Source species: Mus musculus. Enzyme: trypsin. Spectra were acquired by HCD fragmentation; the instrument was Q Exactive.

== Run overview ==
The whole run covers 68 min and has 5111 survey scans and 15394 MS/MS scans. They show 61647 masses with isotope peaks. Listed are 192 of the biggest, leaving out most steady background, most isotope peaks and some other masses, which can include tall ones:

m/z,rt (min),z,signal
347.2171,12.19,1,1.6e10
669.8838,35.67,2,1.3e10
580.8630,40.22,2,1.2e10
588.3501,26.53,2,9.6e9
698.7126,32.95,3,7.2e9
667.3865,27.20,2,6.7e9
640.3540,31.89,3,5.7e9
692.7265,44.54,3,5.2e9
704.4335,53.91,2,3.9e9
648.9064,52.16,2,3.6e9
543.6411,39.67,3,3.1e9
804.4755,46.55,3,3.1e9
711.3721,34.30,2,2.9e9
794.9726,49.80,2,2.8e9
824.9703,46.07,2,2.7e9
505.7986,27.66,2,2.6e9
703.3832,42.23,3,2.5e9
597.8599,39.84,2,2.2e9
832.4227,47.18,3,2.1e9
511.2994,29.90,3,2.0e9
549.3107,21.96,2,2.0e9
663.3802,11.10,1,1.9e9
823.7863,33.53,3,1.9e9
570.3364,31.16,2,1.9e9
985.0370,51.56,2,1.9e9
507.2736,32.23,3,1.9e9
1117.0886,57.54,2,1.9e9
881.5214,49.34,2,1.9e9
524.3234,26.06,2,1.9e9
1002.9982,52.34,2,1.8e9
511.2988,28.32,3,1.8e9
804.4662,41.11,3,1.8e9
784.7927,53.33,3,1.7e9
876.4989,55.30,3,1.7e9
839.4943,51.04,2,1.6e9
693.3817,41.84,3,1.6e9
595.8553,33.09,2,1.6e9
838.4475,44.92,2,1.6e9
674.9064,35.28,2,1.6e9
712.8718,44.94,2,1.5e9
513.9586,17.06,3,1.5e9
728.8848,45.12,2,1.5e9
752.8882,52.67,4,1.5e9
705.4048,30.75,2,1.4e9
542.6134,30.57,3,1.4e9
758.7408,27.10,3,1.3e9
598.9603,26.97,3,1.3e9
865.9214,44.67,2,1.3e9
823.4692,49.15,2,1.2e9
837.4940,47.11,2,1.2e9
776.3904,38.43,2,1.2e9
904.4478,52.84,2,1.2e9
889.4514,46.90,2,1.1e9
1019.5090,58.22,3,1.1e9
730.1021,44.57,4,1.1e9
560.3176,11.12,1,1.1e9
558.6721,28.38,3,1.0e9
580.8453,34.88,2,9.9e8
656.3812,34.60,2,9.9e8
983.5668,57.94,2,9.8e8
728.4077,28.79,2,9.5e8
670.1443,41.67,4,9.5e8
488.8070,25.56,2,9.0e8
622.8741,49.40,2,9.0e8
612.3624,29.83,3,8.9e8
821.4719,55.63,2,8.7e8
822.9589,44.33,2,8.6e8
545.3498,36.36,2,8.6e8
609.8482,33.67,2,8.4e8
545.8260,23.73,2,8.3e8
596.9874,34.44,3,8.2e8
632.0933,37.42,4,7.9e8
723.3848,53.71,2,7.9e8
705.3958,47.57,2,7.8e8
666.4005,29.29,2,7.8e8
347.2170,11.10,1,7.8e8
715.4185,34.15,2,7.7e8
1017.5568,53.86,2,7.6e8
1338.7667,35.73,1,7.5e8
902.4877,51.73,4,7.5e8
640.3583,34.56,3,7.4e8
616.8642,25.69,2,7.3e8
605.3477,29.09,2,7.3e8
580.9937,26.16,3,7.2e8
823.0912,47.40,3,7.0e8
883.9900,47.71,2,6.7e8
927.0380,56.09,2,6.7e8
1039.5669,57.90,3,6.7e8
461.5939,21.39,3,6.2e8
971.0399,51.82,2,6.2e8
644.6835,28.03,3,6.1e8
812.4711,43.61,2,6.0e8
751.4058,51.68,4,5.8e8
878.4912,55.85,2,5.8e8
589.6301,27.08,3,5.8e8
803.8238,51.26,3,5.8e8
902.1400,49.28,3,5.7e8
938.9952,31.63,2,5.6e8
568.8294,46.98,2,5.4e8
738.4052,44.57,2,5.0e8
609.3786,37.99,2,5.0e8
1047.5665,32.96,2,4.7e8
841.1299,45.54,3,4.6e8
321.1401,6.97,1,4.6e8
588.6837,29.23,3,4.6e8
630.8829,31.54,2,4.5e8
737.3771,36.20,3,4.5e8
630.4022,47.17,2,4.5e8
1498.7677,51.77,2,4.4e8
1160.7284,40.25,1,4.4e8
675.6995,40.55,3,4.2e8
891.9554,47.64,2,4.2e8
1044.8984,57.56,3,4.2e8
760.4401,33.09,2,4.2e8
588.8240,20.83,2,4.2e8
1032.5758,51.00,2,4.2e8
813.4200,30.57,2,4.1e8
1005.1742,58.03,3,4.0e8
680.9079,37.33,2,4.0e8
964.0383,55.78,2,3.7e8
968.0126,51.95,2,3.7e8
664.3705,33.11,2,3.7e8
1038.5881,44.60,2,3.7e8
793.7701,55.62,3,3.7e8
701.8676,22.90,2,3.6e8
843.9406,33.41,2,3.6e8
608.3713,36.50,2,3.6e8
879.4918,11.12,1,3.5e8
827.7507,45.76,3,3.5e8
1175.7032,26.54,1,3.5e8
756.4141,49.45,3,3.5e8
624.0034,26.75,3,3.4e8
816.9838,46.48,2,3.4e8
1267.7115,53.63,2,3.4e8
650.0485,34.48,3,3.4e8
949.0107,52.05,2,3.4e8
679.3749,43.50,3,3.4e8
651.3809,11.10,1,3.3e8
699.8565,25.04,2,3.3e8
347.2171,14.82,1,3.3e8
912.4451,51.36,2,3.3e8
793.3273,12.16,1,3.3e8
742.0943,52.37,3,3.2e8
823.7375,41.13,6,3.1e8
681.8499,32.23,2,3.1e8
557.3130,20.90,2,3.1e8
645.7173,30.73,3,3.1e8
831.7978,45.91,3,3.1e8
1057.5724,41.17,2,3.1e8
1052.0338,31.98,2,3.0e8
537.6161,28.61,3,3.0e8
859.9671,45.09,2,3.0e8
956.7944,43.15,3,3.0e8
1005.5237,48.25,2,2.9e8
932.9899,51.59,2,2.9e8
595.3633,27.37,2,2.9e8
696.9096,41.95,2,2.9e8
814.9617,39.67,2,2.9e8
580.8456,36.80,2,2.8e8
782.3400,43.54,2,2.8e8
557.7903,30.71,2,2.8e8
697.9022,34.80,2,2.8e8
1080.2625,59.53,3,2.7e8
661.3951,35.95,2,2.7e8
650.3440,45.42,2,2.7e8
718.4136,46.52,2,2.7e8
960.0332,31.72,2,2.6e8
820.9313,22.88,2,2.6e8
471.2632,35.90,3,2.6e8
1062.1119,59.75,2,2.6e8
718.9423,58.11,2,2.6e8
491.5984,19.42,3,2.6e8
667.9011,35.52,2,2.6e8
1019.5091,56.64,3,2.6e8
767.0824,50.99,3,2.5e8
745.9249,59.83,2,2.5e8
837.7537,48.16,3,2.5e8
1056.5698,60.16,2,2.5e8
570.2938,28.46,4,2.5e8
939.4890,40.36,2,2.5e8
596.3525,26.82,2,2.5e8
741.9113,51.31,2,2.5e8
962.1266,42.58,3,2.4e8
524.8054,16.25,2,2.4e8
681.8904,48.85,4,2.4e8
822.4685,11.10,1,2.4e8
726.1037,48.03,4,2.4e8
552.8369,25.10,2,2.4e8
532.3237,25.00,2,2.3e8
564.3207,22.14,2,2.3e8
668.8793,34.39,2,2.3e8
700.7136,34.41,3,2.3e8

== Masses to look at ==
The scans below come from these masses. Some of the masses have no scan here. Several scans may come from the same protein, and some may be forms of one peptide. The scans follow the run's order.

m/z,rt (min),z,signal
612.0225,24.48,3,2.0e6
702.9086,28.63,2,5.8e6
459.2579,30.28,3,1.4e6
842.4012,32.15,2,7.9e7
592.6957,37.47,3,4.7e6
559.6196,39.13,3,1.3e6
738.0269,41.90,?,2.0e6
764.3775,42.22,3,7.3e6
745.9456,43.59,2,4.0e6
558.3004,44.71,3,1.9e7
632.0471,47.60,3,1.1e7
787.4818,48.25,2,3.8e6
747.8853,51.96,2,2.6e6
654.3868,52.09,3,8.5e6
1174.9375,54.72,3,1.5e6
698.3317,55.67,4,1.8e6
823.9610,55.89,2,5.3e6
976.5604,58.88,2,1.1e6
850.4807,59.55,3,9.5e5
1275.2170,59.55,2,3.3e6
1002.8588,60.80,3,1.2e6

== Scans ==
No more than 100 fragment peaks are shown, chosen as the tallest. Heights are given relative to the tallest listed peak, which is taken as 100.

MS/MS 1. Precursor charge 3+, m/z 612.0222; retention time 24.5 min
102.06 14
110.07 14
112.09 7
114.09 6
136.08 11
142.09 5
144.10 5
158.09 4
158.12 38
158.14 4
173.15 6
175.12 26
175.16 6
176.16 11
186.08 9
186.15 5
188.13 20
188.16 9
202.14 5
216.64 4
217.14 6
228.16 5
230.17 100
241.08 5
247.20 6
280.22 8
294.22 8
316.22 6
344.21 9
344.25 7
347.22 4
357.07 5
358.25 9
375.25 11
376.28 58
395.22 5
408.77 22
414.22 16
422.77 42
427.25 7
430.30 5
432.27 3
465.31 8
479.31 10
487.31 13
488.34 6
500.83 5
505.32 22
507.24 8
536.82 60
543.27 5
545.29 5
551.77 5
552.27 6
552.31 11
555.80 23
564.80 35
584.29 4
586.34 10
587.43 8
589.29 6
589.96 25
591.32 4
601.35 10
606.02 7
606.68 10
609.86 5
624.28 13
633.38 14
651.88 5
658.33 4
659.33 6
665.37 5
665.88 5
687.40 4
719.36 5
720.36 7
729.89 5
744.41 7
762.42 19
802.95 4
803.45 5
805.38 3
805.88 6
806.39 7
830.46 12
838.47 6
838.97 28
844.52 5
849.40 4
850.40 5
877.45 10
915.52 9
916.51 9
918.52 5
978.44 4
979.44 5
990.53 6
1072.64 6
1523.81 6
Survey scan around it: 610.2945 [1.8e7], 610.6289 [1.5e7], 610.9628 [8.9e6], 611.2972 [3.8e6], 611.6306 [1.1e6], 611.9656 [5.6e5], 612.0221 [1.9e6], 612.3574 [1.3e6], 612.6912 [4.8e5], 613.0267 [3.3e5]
Peaks accounted for:
376.28  y1 +K(tmt)
505.32  y2 +E
633.38  y3 +Q
762.42  y4 +E
877.45  y5 +D
990.53  y6 +L
587.43  b1 +(tmt)-K(tmt)
294.22  b1++
358.25  b2++ +Q
844.52  b3 +E
422.77  b3++
479.31  b4++ +L
1072.64  b5 +D
536.82  b5++
601.35  b6++ +E
665.37  b7++ +Q
729.89  b8++ +E
487.31  y2-H2O
744.41  y4-H2O
551.77  y7-NH3++
606.02  parent-H2O+++
102.06  imm E
230.17  intact tag
552.27  y7-NH3++ iso1
665.88  b7++ iso1
Match: (tmt)-K(tmt)QELDEQEK(tmt)
Estimated confidence: 99%
Protein: Structural maintenance of chromosomes flexible hinge domain-containing protein 1 (Smchd1, Q6P5D8)

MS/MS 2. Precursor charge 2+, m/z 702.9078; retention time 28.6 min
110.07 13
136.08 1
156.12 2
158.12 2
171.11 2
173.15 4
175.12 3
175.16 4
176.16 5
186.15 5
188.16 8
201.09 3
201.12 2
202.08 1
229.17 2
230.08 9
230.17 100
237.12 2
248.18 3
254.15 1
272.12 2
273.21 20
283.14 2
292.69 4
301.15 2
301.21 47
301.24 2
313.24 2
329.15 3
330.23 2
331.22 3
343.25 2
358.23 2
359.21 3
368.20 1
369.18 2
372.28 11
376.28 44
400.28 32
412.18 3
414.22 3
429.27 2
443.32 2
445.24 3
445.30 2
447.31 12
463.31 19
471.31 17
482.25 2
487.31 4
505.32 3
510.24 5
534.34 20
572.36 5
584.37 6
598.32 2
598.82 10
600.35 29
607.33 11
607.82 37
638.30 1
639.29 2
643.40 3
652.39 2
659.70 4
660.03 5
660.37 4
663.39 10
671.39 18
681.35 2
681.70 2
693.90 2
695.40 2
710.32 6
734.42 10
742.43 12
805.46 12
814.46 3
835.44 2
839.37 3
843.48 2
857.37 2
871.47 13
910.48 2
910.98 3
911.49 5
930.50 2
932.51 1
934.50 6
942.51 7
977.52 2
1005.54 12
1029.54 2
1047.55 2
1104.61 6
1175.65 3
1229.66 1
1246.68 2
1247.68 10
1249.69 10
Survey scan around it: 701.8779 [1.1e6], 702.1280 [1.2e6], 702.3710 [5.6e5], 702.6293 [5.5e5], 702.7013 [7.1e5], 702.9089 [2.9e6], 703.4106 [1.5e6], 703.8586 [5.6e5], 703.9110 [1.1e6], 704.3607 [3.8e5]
Peaks accounted for:
376.28  y1 +K(tmt)
463.31  y2 +S
534.34  y3 +A
663.39  y4 +E
734.42  y5 +A
805.46  y6 +A
934.50  y7 +E
1005.54  y8 +A
1104.61  y9 +V
301.21  b1 +(tmt)-A
400.28  b2 +V
471.31  b3 +A
600.35  b4 +E
671.39  b5 +A
742.43  b6 +A
871.47  b7 +E
942.51  b8 +A
1029.54  b9 +S
445.30  y2-H2O
273.21  a1
372.28  a2
443.32  a3
572.36  a4
643.40  a5
843.48  a7
693.90  parent-H2O++
171.11  int(VA)
201.09  int(AE)
272.12  int(AEA)
230.17  intact tag
Match: (tmt)-AVAEAAEASK(tmt)
Estimated confidence: 99%
Protein: Cytoplasmic 60S subunit biogenesis factor ZNF622 (Znf622, Q91VY9)

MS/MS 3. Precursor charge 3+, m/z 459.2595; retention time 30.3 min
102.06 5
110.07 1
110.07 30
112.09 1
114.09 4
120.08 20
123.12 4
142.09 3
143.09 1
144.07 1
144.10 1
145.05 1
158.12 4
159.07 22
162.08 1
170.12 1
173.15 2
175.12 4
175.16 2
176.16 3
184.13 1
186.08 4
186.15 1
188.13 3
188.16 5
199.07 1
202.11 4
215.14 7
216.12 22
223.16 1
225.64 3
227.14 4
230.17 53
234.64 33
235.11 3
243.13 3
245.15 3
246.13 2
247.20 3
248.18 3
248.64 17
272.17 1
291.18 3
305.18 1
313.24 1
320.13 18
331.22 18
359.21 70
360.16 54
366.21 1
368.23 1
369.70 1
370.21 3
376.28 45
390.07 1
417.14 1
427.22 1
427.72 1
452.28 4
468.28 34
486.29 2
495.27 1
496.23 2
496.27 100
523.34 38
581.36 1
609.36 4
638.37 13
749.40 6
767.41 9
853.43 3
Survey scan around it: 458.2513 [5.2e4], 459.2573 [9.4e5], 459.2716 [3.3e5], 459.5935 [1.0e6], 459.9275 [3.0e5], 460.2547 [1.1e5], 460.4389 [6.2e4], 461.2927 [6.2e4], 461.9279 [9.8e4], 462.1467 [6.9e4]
Peaks accounted for:
376.28  y1 +K(tmt)
523.34  y2 +F
638.37  y3 +D
767.41  y4 +E
359.21  b1 +(tmt)-E
496.27  b2 +H
248.64  b2++
609.36  b3 +I
305.18  b3++
369.70  b4++ +E
853.43  b5 +D
427.22  b5++
749.40  y4-H2O
331.22  a1
468.28  a2
581.36  a3
215.14  int(IE-CO)
243.13  int(IE)
102.06  imm E
110.07  imm H
120.08  imm F
230.17  intact tag
427.72  b5++ iso1
Match: (tmt)-EHIEDFK(tmt)
Estimated confidence: 99%
Protein: Activity-dependent neuroprotector homeobox protein (Adnp, Q9Z103)

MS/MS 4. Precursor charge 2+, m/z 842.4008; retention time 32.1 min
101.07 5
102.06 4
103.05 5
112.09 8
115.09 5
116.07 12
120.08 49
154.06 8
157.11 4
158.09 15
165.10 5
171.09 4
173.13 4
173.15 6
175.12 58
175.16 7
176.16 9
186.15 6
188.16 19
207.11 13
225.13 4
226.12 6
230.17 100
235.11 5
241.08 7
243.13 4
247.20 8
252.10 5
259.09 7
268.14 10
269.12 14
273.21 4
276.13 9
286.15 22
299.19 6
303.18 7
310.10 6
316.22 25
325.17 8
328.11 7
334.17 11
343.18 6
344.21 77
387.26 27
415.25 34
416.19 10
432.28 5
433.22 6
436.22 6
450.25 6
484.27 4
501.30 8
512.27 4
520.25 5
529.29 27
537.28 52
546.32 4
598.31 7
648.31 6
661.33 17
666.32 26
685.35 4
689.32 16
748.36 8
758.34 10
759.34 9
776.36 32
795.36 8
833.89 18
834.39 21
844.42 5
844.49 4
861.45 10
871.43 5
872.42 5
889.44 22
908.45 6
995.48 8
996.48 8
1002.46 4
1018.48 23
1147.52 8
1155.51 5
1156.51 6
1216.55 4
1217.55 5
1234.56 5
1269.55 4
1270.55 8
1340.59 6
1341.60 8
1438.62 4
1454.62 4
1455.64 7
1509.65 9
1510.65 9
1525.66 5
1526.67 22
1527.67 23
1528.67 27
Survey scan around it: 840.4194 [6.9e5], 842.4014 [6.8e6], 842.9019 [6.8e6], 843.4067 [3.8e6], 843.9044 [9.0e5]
Peaks accounted for:
175.12  y1 +R
303.18  y2 +Q
450.25  y3 +F
537.28  y4 +S
666.32  y5 +E
795.36  y6 +E
908.45  y7 +I
995.48  y8 +S
1155.51  y9 +C(cam)
1269.55  y10 +N
1340.59  y11 +A
344.21  b1 +(tmt)-N
415.25  b2 +A
529.29  b3 +N
689.32  b4 +C(cam)
776.36  b5 +S
889.44  b6 +I
1018.48  b7 +E
1147.52  b8 +E
1234.56  b9 +S
157.11  y1-H2O
158.09  y1-NH3
286.15  y2-NH3
433.22  y3-NH3
520.25  y4-NH3
648.31  y5-H2O
512.27  b3-NH3
758.34  b5-H2O
871.43  b6-H2O
872.42  b6-NH3
1216.55  b9-H2O
316.22  a1
387.26  a2
501.30  a3
661.33  a4
748.36  a5
861.45  a6
833.89  parent-NH3++
207.11  int(SF-CO)
235.11  int(SF)
241.08  int(EE-H2O)
243.13  int(IE)
259.09  int(EE)
276.13  int(FQ)
101.07  imm Q
102.06  imm E
112.09  imm R-NH3
120.08  imm F
230.17  intact tag
834.39  parent-NH3++ iso1
996.48  y8 iso1
1156.51  y9 iso1
1217.55  b9-H2O iso1
1341.60  y11 iso1
Match: (tmt)-NANC(cam)SIEESFQR
Estimated confidence: 99%
Protein: Hydroxymethylglutaryl-CoA lyase, mitochondrial (Hmgcl, P38060)

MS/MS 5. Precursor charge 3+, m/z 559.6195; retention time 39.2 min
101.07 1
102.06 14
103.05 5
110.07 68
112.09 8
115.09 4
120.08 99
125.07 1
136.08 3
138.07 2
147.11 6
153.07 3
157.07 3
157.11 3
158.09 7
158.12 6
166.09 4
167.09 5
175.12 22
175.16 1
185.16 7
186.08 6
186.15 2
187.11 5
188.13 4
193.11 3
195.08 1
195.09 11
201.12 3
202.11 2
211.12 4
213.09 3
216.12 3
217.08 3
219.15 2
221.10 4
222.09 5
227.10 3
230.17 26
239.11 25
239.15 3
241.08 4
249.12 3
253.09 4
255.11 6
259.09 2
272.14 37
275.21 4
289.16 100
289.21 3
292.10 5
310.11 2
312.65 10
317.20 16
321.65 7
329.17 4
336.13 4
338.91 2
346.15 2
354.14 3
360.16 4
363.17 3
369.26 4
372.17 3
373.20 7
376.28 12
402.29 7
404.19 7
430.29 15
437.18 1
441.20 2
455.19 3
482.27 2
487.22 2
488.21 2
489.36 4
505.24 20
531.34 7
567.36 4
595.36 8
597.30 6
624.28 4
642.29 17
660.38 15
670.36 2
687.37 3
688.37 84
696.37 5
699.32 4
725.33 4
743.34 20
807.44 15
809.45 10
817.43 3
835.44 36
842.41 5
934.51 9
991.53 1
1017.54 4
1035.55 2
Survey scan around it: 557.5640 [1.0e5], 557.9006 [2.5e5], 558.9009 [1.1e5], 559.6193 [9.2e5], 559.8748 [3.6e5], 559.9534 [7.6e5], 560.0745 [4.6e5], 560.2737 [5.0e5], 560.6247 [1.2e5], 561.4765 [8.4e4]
Peaks accounted for:
175.12  y1 +R
289.16  y2 +N
404.19  y3 +D
505.24  y4 +T
642.29  y5 +H
321.65  y5++
743.34  y6 +T
372.17  y6++
842.41  y7 +V
624.28  y10++ +EEF
317.20  b1 +(tmt)-S
430.29  b2 +L
688.37  b4 +EE
835.44  b5 +F
934.51  b6 +V
1035.55  b7 +T
157.11  y1-H2O
158.09  y1-NH3
272.14  y2-NH3
487.22  y4-H2O
488.21  y4-NH3
312.65  y5-H2O++
725.33  y6-H2O
363.17  y6-H2O++
670.36  b4-H2O
817.43  b5-H2O
1017.54  b7-H2O
289.21  a1
402.29  a2
531.34  a3
660.38  a4
807.44  a5
201.12  int(VT)
211.12  int(TH-CO)
217.08  int(TD)
221.10  int(TH-H2O)
239.11  int(TH)
241.08  int(EE-H2O)
259.09  int(EE)
336.13  int(HTD-H2O)
354.14  int(HTD)
455.19  int(THTD)
102.06  imm E
110.07  imm H
112.09  imm R-NH3
120.08  imm F
230.17  intact tag
Match: (tmt)-SLEEFVTHTDNR
Estimated confidence: 99%
Protein: GTPase IMAP family member 3 (Gimap3, Q99MI6) (or a close relative)

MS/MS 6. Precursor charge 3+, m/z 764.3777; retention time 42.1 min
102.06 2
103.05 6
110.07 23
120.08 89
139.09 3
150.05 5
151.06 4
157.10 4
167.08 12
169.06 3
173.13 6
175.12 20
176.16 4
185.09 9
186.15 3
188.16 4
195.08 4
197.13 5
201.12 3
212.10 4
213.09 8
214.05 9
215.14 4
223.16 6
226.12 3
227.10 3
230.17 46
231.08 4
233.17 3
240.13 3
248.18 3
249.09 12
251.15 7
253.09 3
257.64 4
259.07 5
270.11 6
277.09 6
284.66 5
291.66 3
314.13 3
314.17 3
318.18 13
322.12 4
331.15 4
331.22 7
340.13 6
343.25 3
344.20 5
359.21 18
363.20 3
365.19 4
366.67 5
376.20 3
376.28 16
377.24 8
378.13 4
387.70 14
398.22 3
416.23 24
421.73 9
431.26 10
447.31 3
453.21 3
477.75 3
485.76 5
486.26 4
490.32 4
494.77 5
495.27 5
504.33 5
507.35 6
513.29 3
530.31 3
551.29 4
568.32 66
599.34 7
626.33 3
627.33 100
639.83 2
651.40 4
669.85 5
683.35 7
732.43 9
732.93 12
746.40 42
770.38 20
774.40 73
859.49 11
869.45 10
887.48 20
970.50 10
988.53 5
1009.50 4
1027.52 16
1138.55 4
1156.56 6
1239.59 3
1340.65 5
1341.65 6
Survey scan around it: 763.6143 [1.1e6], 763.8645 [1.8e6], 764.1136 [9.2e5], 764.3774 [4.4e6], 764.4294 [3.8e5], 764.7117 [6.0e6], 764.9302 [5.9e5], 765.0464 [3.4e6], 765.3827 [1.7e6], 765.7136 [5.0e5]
Peaks accounted for:
175.12  y1 +R
318.18  y2 +E(me)
431.26  y3 +I
568.32  y4 +H
284.66  y4++
683.35  y5 +D
770.38  y6 +S
869.45  y7 +V
1027.52  y9 +GT
1156.56  y10 +E
359.21  b1 +(tmt)-E
416.23  b2 +G
513.29  b3 +P
627.33  b4 +N
774.40  b5 +F
887.48  b6 +I
988.53  b7 +T
551.29  y4-NH3
1009.50  y9-H2O
1138.55  y10-H2O
1239.59  y11-CH4SO
1340.65  y12-CH4SO
398.22  b2-H2O
331.22  a1
599.34  a4
746.40  a5
859.49  a6
173.13  int(TV-CO)
197.13  int(IT-H2O)
201.12  int(TV)
212.10  int(PN)
215.14  int(IT)
223.16  int(HI-CO)
231.08  int(TM(ox)-H2O)
249.09  int(TM(ox))
251.15  int(HI)
253.09  int(DH)
259.07  int(M(ox)E-H2O)
277.09  int(M(ox)E)
322.12  int(SDH-H2O)
340.13  int(SDH)
378.13  int(TM(ox)E)
453.21  int(SDHI)
102.06  imm E
110.07  imm H
120.08  imm F
230.17  intact tag
1341.65  y12-CH4SO iso1
Match: (tmt)-EGPNFITM(ox)EGTVSDHIE(me)R
Estimated confidence: 90%
Protein: Phosphorylase b kinase regulatory subunit beta (Phkb, Q7TSH2)

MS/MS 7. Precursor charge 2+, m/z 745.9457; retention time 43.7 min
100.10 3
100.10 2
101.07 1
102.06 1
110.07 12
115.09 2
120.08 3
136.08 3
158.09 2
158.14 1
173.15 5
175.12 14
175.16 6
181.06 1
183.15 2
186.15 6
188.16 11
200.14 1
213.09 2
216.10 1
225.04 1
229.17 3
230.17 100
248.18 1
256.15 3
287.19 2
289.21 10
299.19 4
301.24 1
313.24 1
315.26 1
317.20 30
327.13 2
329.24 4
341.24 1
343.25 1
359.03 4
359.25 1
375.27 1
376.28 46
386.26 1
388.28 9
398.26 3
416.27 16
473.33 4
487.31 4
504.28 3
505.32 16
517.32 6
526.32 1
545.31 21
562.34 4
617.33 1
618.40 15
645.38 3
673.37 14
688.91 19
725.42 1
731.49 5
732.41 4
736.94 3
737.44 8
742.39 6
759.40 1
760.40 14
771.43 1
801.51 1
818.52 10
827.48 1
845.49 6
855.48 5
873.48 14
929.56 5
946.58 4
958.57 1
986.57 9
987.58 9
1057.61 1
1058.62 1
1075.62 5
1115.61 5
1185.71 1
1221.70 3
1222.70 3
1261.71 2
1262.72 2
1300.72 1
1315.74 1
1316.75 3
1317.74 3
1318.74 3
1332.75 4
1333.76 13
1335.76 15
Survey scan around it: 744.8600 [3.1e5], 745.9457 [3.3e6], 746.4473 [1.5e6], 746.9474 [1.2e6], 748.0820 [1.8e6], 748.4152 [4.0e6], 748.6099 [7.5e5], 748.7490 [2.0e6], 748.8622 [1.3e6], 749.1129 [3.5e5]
Peaks accounted for:
376.28  y1 +K(tmt)
505.32  y2 +E
618.40  y3 +L
731.49  y4 +L
818.52  y5 +S
946.58  y6 +Q
1075.62  y7 +E
317.20  b1 +(tmt)-S
416.27  b2 +V
545.31  b3 +E
673.37  b4 +Q
760.40  b5 +S
873.48  b6 +L
986.57  b7 +L
1115.61  b8 +E
359.25  y1-NH3
487.31  y2-H2O
929.56  y6-NH3
1057.61  y7-H2O
398.26  b2-H2O
742.39  b5-H2O
855.48  b6-H2O
289.21  a1
388.28  a2
517.32  a3
645.38  a4
732.41  a5
845.49  a6
958.57  a7
736.94  parent-H2O++
216.10  int(QS)
101.07  imm Q
102.06  imm E
230.17  intact tag
987.58  b7 iso1
1058.62  y7-H2O iso1
Match: (tmt)-SVEQSLLEK(tmt)
Estimated confidence: 99%
Protein: Cell growth regulator with RING finger domain protein 1 (Cgrrf1, Q8BMJ7)

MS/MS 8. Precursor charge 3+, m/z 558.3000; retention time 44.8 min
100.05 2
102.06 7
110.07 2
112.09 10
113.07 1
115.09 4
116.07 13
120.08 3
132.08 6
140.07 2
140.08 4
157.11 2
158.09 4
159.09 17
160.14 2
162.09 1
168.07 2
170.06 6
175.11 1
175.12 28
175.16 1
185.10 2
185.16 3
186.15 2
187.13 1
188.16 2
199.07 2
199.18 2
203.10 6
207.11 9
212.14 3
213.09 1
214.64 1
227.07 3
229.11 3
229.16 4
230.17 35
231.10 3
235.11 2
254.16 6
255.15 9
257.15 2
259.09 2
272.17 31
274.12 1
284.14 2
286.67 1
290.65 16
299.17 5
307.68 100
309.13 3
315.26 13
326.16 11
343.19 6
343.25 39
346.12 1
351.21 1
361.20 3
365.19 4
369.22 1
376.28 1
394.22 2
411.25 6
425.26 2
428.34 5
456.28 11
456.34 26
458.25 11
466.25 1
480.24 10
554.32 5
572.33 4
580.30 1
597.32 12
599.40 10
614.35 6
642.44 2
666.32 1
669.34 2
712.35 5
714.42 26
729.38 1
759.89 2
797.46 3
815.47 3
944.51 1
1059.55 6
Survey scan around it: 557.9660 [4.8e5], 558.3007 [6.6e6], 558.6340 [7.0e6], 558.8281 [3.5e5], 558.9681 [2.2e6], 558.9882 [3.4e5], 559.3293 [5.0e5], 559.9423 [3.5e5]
Peaks accounted for:
175.12  y1 +R
272.17  y2 +P
214.64  y3++ +R
614.35  y4 +W
307.68  y4++
729.38  y5 +D
365.19  y5++
480.24  y7++ +TE
343.25  b1 +(tmt)-L
456.34  b2 +I
599.40  b3 +E(me)
714.42  b4 +D
815.47  b5 +T
944.51  b6 +E
1059.55  b7 +D
157.11  y1-H2O
158.09  y1-NH3
254.16  y2-H2O
255.15  y2-NH3
411.25  y3-NH3
597.32  y4-NH3
299.17  y4-NH3++
712.35  y5-NH3
797.46  b5-H2O
315.26  a1
428.34  a2
203.10  int(TE-CO)
213.09  int(TE-H2O)
229.16  int(IE(me)-CO)
231.10  int(TE)
257.15  int(IE(me))
259.09  int(E(me)D)
343.19  int(WR)
346.12  int(DTE)
102.06  imm E
112.09  imm R-NH3
159.09  imm W
230.17  intact tag
Match: (tmt)-LIE(me)DTEDWRPR
Estimated confidence: 90%
Protein: PDZ and LIM domain protein 5 (Pdlim5, Q8CI51)

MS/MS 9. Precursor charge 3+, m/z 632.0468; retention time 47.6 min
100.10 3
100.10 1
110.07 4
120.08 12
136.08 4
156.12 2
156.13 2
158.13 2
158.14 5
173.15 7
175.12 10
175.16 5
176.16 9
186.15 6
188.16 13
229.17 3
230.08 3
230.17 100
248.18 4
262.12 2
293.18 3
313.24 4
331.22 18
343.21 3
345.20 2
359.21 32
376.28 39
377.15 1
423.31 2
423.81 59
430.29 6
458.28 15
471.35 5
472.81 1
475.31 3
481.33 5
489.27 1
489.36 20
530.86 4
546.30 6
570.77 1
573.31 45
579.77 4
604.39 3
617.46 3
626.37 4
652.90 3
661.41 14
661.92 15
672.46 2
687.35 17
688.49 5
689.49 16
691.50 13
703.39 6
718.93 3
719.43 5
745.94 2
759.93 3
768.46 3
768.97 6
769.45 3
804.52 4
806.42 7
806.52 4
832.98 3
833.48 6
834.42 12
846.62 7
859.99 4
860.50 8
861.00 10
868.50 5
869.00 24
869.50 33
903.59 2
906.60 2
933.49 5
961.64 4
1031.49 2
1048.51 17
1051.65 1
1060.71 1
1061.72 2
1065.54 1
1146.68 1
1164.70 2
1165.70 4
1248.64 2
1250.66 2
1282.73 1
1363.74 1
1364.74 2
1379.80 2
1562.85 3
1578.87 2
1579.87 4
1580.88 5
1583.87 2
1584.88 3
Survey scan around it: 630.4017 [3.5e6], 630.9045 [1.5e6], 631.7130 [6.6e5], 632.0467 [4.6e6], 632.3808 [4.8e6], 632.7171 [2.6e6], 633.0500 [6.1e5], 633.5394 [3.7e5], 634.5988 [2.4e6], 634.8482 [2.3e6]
Peaks accounted for:
376.28  y1 +K(tmt)
489.36  y2 +L
846.62  y3 +K(tmt)
423.81  y3++
961.64  y4 +D
481.33  y4++
1060.71  y5 +V
530.86  y5++
604.39  y6++ +F
661.41  y7++ +N
718.93  y8++ +D
768.46  y9++ +V
359.21  b1 +(tmt)-E
458.28  b2 +V
573.31  b3 +D
687.35  b4 +N
834.42  b5 +F
933.49  b6 +V
1048.51  b7 +D
703.39  b8++ +K(tmt)
759.93  b9++ +L
471.35  y2-H2O
472.81  y4-NH3++
652.90  y7-NH3++
1031.49  b7-NH3
331.22  a1
430.29  a2
806.42  a5
626.37  parent-NH3+++
230.08  int(DN)
262.12  int(NF)
377.15  int(DNF)
719.43  int(FVDK(tmt))
120.08  imm F
230.17  intact tag
661.92  y7++ iso1
768.97  y9++ iso1
Match: (tmt)-EVDNFVDK(tmt)LK(tmt)
Estimated confidence: 99%
Protein: Coatomer subunit delta (Arcn1, Q5XJY5)

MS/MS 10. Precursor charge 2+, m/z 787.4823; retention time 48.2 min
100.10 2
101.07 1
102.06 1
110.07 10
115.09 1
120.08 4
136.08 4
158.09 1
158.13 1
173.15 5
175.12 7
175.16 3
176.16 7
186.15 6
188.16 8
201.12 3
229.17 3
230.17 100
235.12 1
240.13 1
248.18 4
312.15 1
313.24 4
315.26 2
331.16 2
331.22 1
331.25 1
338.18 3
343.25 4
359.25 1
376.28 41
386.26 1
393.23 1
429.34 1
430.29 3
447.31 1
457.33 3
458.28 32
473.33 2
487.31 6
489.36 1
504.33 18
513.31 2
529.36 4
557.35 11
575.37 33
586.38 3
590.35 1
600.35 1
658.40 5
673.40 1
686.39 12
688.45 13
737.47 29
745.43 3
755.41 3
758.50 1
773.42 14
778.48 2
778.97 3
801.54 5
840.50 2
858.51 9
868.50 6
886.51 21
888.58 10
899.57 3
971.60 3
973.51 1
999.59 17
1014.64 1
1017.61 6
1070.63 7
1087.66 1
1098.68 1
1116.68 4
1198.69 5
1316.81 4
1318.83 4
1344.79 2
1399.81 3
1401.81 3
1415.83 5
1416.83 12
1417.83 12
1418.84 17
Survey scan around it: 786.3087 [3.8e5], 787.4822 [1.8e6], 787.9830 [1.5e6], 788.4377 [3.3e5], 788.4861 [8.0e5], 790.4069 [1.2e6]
Peaks accounted for:
376.28  y1 +K(tmt)
504.33  y2 +Q
575.37  y3 +A
688.45  y4 +I
801.54  y5 +L
888.58  y6 +S
1017.61  y7 +E
1116.68  y8 +V
458.28  b1 +(tmt)-K(succ)
557.35  b2 +V
686.39  b3 +E
773.42  b4 +S
886.51  b5 +L
999.59  b6 +I
1070.63  b7 +A
1198.69  b8 +Q
359.25  y1-NH3
487.31  y2-NH3
1098.68  y8-H2O
755.41  b4-H2O
868.50  b5-H2O
430.29  a1
529.36  a2
658.40  a3
745.43  a4
858.51  a5
971.60  a6
778.48  parent-H2O++
778.97  parent-NH3++
201.12  int(SL)
101.07  imm Q
102.06  imm E
230.17  intact tag
Match: (tmt)-K(succ)VESLIAQK(tmt)
Estimated confidence: 90%
Protein: Laminin subunit beta-1 (Lamb1, P02469)

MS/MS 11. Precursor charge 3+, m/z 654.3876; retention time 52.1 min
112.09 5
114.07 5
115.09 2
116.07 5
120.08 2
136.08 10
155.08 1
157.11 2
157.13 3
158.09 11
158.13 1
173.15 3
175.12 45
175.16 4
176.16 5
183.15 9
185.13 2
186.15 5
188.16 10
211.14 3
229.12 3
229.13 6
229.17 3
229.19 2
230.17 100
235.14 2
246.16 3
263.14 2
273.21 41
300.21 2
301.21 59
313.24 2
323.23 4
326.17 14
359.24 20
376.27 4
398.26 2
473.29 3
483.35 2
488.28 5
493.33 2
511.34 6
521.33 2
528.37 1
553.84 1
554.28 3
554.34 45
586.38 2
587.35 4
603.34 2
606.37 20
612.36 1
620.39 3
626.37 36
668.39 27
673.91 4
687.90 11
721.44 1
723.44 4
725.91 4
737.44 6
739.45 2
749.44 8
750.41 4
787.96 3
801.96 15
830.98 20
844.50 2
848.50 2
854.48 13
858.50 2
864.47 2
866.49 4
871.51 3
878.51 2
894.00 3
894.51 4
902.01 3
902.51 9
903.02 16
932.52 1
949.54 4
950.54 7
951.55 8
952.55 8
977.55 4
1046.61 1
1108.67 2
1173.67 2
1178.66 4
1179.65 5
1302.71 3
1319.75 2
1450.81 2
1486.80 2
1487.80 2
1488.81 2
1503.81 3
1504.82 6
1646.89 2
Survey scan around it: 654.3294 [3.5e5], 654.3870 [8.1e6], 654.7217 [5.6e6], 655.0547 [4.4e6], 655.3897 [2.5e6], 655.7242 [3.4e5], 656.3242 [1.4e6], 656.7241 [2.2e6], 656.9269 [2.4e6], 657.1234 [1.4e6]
Peaks accounted for:
175.12  y1 +R
246.16  y2 +A
359.24  y3 +I
488.28  y4 +E
587.35  y5 +V
750.41  y6 +Y
554.34  y7++ +K(tmt)
668.39  y9++ +LD
1450.81  y10 +D
725.91  y10++
830.98  y12++ +PL
301.21  b1 +(tmt)-A
398.26  b2 +P
511.34  b3 +L
626.37  b4 +D
739.45  b5 +L
854.48  b6 +D
606.37  b7++ +K(tmt)
687.90  b8++ +Y
737.44  b9++ +V
801.96  b10++ +E
858.50  b11++ +I
157.11  y1-H2O
158.09  y1-NH3
229.13  y2-NH3
603.34  y8-NH3++
493.33  b3-H2O
721.44  b5-H2O
273.21  a1
483.35  a3
157.13  int(IA-CO)
183.15  int(PL-CO)
185.13  int(IA)
211.14  int(PL)
229.12  int(LD)
235.14  int(YV-CO)
263.14  int(YV)
326.17  int(PLD)
473.29  int(DK(tmt))
521.33  int(K(tmt)Y)
554.28  int(PLDLD)
586.38  int(LDK(tmt))
620.39  int(K(tmt)YV)
749.44  int(LDK(tmt)Y)
112.09  imm R-NH3
136.08  imm Y
230.17  intact tag
Match: (tmt)-APLDLDK(tmt)YVEIAR
Estimated confidence: 99%
Protein: Serine/threonine-protein phosphatase 6 catalytic subunit (Ppp6c, Q9CQR6)

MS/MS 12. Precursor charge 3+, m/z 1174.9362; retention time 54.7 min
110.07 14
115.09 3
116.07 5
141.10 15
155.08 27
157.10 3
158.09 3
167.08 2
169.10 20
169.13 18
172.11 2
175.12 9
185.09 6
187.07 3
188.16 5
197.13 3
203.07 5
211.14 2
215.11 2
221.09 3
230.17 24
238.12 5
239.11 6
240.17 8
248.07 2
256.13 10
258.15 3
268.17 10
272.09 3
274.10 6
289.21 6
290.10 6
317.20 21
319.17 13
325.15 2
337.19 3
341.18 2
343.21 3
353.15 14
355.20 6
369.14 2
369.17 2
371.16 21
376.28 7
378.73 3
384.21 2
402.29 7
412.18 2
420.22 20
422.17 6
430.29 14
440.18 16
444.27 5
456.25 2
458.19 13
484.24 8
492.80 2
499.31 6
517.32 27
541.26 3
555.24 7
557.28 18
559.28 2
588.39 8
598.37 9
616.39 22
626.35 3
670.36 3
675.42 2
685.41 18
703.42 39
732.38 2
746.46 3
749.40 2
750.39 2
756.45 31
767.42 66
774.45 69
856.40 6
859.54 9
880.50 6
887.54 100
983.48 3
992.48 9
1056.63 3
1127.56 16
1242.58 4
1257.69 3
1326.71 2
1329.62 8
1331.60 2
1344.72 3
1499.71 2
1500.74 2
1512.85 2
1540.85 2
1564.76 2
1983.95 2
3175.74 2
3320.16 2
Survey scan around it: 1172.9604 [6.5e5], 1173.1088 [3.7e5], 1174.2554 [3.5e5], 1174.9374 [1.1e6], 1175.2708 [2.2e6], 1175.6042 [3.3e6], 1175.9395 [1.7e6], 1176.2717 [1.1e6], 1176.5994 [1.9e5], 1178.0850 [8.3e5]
Peaks accounted for:
175.12  y1 +R
319.17  y3 +SG
420.22  y4 +T
557.28  y5 +H
670.36  y6 +L
767.42  y7 +P
384.21  y7++
880.50  y8 +I
1127.56  y10 +SC(cam)
1242.58  y11 +D
1329.62  y12 +S
317.20  b1 +(tmt)-S
430.29  b2 +I
517.32  b3 +S
616.39  b4 +V
703.42  b5 +S
774.45  b6 +A
887.54  b7 +L
1257.69  b11
1344.72  b12 +S
1540.85  b14 +PV
158.09  y1-NH3
215.11  y2-NH3
749.40  y7-H2O
750.39  y7-NH3
983.48  y19-NH3++
499.31  b3-H2O
598.37  b4-H2O
685.41  b5-H2O
756.45  b6-H2O
1326.71  b12-H2O
289.21  a1
402.29  a2
588.39  a4
675.42  a5
746.46  a6
859.54  a7
1512.85  a14
141.10  int(PA-CO)
155.08  int(PG)
157.10  int(SP-CO)
167.08  int(SP-H2O)
169.10  int(PA)
169.13  int(PV-CO)
185.09  int(SP)
187.07  int(EG)
197.13  int(PV)
203.07  int(SD)
211.14  int(LP)
238.12  int(PAS-H2O)
239.11  int(HT)
248.07  int(SC(cam))
256.13  int(PAS)
258.15  int(VSA)
268.17  int(PGL)
272.09  int(SDS-H2O)
274.10  int(ASD)
290.10  int(SDS)
355.20  int(PGLS)
371.16  int(PASD)
458.19  int(PASDS)
484.24  int(PGLSE)
541.26  int(PGLSEG)
555.24  int(PASDSP)
110.07  imm H
230.17  intact tag
Match: (tmt)-SISVSALPASDSPVPGLSEGLSDSC(cam)IPLHTSGR
Estimated confidence: 99%
Protein: Kinase suppressor of Ras 1 (Ksr1, Q61097)

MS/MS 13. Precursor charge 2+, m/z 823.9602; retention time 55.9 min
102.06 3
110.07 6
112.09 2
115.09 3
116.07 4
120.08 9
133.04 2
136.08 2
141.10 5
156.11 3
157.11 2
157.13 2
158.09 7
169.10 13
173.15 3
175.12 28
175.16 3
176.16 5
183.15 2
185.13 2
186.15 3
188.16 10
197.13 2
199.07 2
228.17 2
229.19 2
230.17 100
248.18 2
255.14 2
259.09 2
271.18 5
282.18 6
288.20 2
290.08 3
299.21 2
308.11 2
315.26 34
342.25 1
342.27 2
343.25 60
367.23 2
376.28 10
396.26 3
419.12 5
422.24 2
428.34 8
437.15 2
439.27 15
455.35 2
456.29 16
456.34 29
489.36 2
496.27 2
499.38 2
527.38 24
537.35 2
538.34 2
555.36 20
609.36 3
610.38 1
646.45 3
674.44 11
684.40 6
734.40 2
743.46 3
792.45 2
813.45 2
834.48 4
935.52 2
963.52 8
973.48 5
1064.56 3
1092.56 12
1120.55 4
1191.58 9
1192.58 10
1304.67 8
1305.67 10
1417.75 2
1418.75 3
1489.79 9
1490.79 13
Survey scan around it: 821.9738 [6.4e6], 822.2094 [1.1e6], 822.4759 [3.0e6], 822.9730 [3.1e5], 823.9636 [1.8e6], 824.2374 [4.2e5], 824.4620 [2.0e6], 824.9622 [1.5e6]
Peaks accounted for:
175.12  y1 +R
288.20  y2 +L
456.29  y4 +PA
555.36  y5 +V
684.40  y6 +E
813.45  y7 +E
973.48  y8 +C(cam)
1120.55  y9 +F
1191.58  y10 +A
1304.67  y11 +I
343.25  b1 +(tmt)-L
456.34  b2 +I
527.38  b3 +A
674.44  b4 +F
834.48  b5 +C(cam)
963.52  b6 +E
1092.56  b7 +E
157.11  y1-H2O
158.09  y1-NH3
271.18  y2-NH3
439.27  y4-NH3
538.34  y5-NH3
315.26  a1
428.34  a2
499.38  a3
646.45  a4
935.52  a6
1064.56  a7
141.10  int(PA-CO)
157.13  int(IA-CO)
169.10  int(PA)
185.13  int(IA)
197.13  int(VP)
259.09  int(EE)
282.18  int(PAL)
290.08  int(C(cam)E)
308.11  int(FC(cam))
419.12  int(C(cam)EE)
437.15  int(FC(cam)E)
102.06  imm E
112.09  imm R-NH3
120.08  imm F
133.04  imm C(cam)
230.17  intact tag
1192.58  y10 iso1
1305.67  y11 iso1
Match: (tmt)-LIAFC(cam)EEVPALR
Estimated confidence: 99%
Protein: Interferon-activable protein 204 (Ifi204, P0DOV2)

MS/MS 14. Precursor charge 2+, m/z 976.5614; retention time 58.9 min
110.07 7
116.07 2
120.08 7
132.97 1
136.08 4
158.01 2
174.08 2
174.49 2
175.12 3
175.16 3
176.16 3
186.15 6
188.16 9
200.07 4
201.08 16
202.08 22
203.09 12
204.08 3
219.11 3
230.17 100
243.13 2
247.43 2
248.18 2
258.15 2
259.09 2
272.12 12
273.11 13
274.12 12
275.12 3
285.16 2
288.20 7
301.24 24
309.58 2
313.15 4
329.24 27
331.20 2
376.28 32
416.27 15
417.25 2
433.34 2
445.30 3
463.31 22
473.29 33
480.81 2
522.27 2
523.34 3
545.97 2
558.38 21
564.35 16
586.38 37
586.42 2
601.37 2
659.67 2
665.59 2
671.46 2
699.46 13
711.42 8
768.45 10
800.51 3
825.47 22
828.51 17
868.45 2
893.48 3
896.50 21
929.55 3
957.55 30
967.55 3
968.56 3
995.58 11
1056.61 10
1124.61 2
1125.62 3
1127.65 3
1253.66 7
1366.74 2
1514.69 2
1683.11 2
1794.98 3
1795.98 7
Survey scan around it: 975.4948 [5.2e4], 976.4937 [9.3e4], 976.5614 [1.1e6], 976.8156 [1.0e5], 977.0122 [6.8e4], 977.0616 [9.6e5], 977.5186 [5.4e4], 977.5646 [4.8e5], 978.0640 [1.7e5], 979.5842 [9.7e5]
Peaks accounted for:
376.28  y1 +K(tmt)
463.31  y2 +S
564.35  y3 +T
711.42  y4 +F
768.45  y5 +G
825.47  y6 +G
896.50  y7 +A
995.58  y8 +V
1124.61  y9 +E
1253.66  y10 +E
1366.74  y11 +L
329.24  b1 +(tmt)-V
416.27  b2 +S
473.29  b3 +G
586.38  b4 +L
699.46  b5 +L
828.51  b6 +E
957.55  b7 +E
1056.61  b8 +V
1127.65  b9 +A
301.24  a1
445.30  a3
558.38  a4
671.46  a5
800.51  a6
929.55  a7
967.55  parent-H2O++
243.13  int(LE)
258.15  int(SGL)
259.09  int(EE)
285.16  int(VAGG)
120.08  imm F
230.17  intact tag
1125.62  y9 iso1
Match: (tmt)-VSGLLEEVAGGFTSK(tmt)
Estimated confidence: 99%
Protein: DNA mismatch repair protein Msh6 (Msh6, P54276)

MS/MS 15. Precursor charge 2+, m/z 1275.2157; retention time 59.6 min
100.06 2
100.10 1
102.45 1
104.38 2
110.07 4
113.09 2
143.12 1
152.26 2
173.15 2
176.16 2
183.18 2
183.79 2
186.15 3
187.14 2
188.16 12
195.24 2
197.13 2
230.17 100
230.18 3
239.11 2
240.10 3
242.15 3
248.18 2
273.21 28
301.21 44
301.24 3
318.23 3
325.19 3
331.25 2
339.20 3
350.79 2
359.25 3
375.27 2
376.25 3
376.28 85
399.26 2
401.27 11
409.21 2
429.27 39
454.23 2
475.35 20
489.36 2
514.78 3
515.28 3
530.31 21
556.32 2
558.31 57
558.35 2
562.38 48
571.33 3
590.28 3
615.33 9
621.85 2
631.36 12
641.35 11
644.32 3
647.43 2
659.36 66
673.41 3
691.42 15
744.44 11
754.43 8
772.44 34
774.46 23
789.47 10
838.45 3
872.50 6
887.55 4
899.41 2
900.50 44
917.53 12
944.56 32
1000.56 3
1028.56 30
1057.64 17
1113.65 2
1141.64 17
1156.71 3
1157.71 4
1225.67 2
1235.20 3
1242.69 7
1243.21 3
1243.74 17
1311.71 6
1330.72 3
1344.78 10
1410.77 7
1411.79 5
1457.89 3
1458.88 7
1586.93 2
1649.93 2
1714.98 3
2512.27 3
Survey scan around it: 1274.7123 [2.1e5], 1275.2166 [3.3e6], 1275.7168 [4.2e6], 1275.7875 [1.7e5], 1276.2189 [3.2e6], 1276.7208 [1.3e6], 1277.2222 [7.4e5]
Peaks accounted for:
376.28  y1 +K(tmt)
475.35  y2 +V
562.38  y3 +S
691.42  y4 +E
838.45  y5 +M(ox)
1649.93  y13
301.21  b1 +(tmt)-A
429.27  b2 +Q
558.31  b3 +E
659.36  b4 +T
772.44  b5 +L
900.50  b6 +Q
1028.56  b7 +Q
1141.64  b8 +L
1242.69  b9 +T
359.25  y1-NH3
673.41  y4-H2O
774.46  y5-CH4SO
887.55  y6-CH4SO
944.56  y7-CH4SO
1057.64  y8-CH4SO
1156.71  y9-CH4SO
1457.89  y12-CH4SO
641.35  b4-H2O
754.43  b5-H2O
1225.67  b9-NH3
1311.71  b10-H2O
1410.77  b11-H2O
273.21  a1
401.27  a2
530.31  a3
631.36  a4
744.44  a5
872.50  a6
1000.56  a7
1113.65  a8
1243.21  parent-CH4SO++
242.15  int(LQ)
230.17  intact tag
1157.71  y9-CH4SO iso1
Match: (tmt)-AQETLQQLTSVLGLM(ox)ESVK(tmt)
Estimated confidence: 99%
Protein: Perilipin-3 (Plin3, Q9DBG5)

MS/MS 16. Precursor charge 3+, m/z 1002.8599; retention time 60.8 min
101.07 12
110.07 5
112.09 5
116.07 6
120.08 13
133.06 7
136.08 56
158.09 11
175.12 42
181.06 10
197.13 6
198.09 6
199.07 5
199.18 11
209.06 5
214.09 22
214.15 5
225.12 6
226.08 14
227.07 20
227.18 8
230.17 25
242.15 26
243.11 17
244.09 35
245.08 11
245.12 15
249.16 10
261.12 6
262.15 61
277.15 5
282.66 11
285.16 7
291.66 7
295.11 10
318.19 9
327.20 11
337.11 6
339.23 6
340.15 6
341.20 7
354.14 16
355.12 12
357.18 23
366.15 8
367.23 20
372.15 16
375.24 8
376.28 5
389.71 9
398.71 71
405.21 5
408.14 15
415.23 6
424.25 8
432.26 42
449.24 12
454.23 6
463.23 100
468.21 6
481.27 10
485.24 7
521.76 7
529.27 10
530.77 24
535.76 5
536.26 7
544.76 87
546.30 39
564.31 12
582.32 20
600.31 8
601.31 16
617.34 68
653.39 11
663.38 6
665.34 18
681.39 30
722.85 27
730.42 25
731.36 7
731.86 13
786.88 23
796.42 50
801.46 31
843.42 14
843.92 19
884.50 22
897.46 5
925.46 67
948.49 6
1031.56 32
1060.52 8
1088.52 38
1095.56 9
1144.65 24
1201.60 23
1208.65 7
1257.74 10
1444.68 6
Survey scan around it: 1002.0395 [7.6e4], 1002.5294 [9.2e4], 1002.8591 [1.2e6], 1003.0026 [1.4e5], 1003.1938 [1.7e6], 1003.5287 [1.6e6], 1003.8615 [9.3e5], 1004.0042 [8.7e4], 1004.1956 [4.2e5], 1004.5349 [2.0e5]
Peaks accounted for:
175.12  y1 +R
262.15  y2 +S
375.24  y3 +I
432.26  y4 +G
546.30  y5 +N
617.34  y6 +A
730.42  y7 +L
801.46  y8 +A
948.49  y9 +M(ox)
1095.56  y10 +F
1208.65  y11 +I
367.23  b1 +(tmt)-H
424.25  b2 +G
481.27  b3 +G
582.32  b4 +T
291.66  b4++
681.39  b5 +V
341.20  b5++
796.42  b6 +D
398.71  b6++
925.46  b7 +E
463.23  b7++
1088.52  b8 +Y
544.76  b8++
1201.60  b9 +L
601.31  b9++
665.34  b10++ +Q
1444.68  b11 +D
722.85  b11++
786.88  b12++ +Q
843.42  b13++ +L
158.09  y1-NH3
245.12  y2-NH3
415.23  y4-NH3
529.27  y5-NH3
600.31  y6-NH3
884.50  y9-CH4SO
1031.56  y10-CH4SO
1144.65  y11-CH4SO
1257.74  y12-CH4SO
564.31  b4-H2O
282.66  b4-H2O++
663.38  b5-H2O
389.71  b6-H2O++
454.23  b7-H2O++
535.76  b8-H2O++
339.23  a1
653.39  a5
897.46  a7
1060.52  a8
199.18  int(LI-CO)
214.15  int(LQ-CO)
227.07  int(DE-H2O)
227.18  int(LI)
242.15  int(LQ)
243.11  int(ANG)
244.09  int(QD)
245.08  int(DE)
249.16  int(YL-CO)
277.15  int(YL)
285.16  int(NGI)
295.11  int(FM(ox))
357.18  int(LQD)
366.15  int(FM(ox)A)
372.15  int(QDQ)
405.21  int(YLQ)
408.14  int(DEY)
485.24  int(LQDQ)
101.07  imm Q
110.07  imm H
112.09  imm R-NH3
120.08  imm F
136.08  imm Y
230.17  intact tag
843.92  b13++ iso1
Match: (tmt)-HGGTVDEYLQDQLIIFM(ox)ALANGISR
Estimated confidence: 99%
Protein: RNA 3'-terminal phosphate cyclase (RtcA, Q9D7H3)

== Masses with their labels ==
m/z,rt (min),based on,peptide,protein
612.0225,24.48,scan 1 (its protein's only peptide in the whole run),(tmt)-K(tmt)QELDEQEK(tmt),Smchd1 (rests on one peptide)
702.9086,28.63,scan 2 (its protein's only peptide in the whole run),(tmt)-AVAEAAEASK(tmt),Znf622 (rests on one peptide)
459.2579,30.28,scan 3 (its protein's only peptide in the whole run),(tmt)-EHIEDFK(tmt),Adnp (rests on one peptide)
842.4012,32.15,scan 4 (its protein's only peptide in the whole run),(tmt)-NANC(cam)SIEESFQR,Hmgcl (rests on one peptide)
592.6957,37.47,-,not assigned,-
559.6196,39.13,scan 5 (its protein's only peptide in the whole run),(tmt)-SLEEFVTHTDNR,Gimap3 (or a close relative) (rests on one peptide)
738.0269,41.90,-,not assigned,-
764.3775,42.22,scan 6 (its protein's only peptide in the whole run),(tmt)-EGPNFITM(ox)EGTVSDHIE(me)R,Phkb (rests on one peptide)
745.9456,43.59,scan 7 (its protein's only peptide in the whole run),(tmt)-SVEQSLLEK(tmt),Cgrrf1 (rests on one peptide)
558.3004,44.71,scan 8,(tmt)-LIE(me)DTEDWRPR,Pdlim5
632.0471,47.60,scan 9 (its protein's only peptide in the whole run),(tmt)-EVDNFVDK(tmt)LK(tmt),Arcn1 (rests on one peptide)
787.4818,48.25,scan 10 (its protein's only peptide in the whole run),(tmt)-K(succ)VESLIAQK(tmt),Lamb1 (rests on one peptide)
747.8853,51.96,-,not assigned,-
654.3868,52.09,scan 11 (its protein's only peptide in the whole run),(tmt)-APLDLDK(tmt)YVEIAR,Ppp6c (rests on one peptide)
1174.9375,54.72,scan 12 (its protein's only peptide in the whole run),(tmt)-SISVSALPASDSPVPGLSEGLSDSC(cam)IPLHTSGR,Ksr1 (rests on one peptide)
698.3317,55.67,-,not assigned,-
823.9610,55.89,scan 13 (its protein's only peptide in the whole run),(tmt)-LIAFC(cam)EEVPALR,Ifi204 (rests on one peptide)
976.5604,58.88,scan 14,(tmt)-VSGLLEEVAGGFTSK(tmt),Msh6
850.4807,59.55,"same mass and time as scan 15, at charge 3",(tmt)-AQETLQQLTSVLGLM(ox)ESVK(tmt),Plin3
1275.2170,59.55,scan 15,(tmt)-AQETLQQLTSVLGLM(ox)ESVK(tmt),Plin3
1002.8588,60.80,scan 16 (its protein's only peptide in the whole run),(tmt)-HGGTVDEYLQDQLIIFM(ox)ALANGISR,RtcA (rests on one peptide)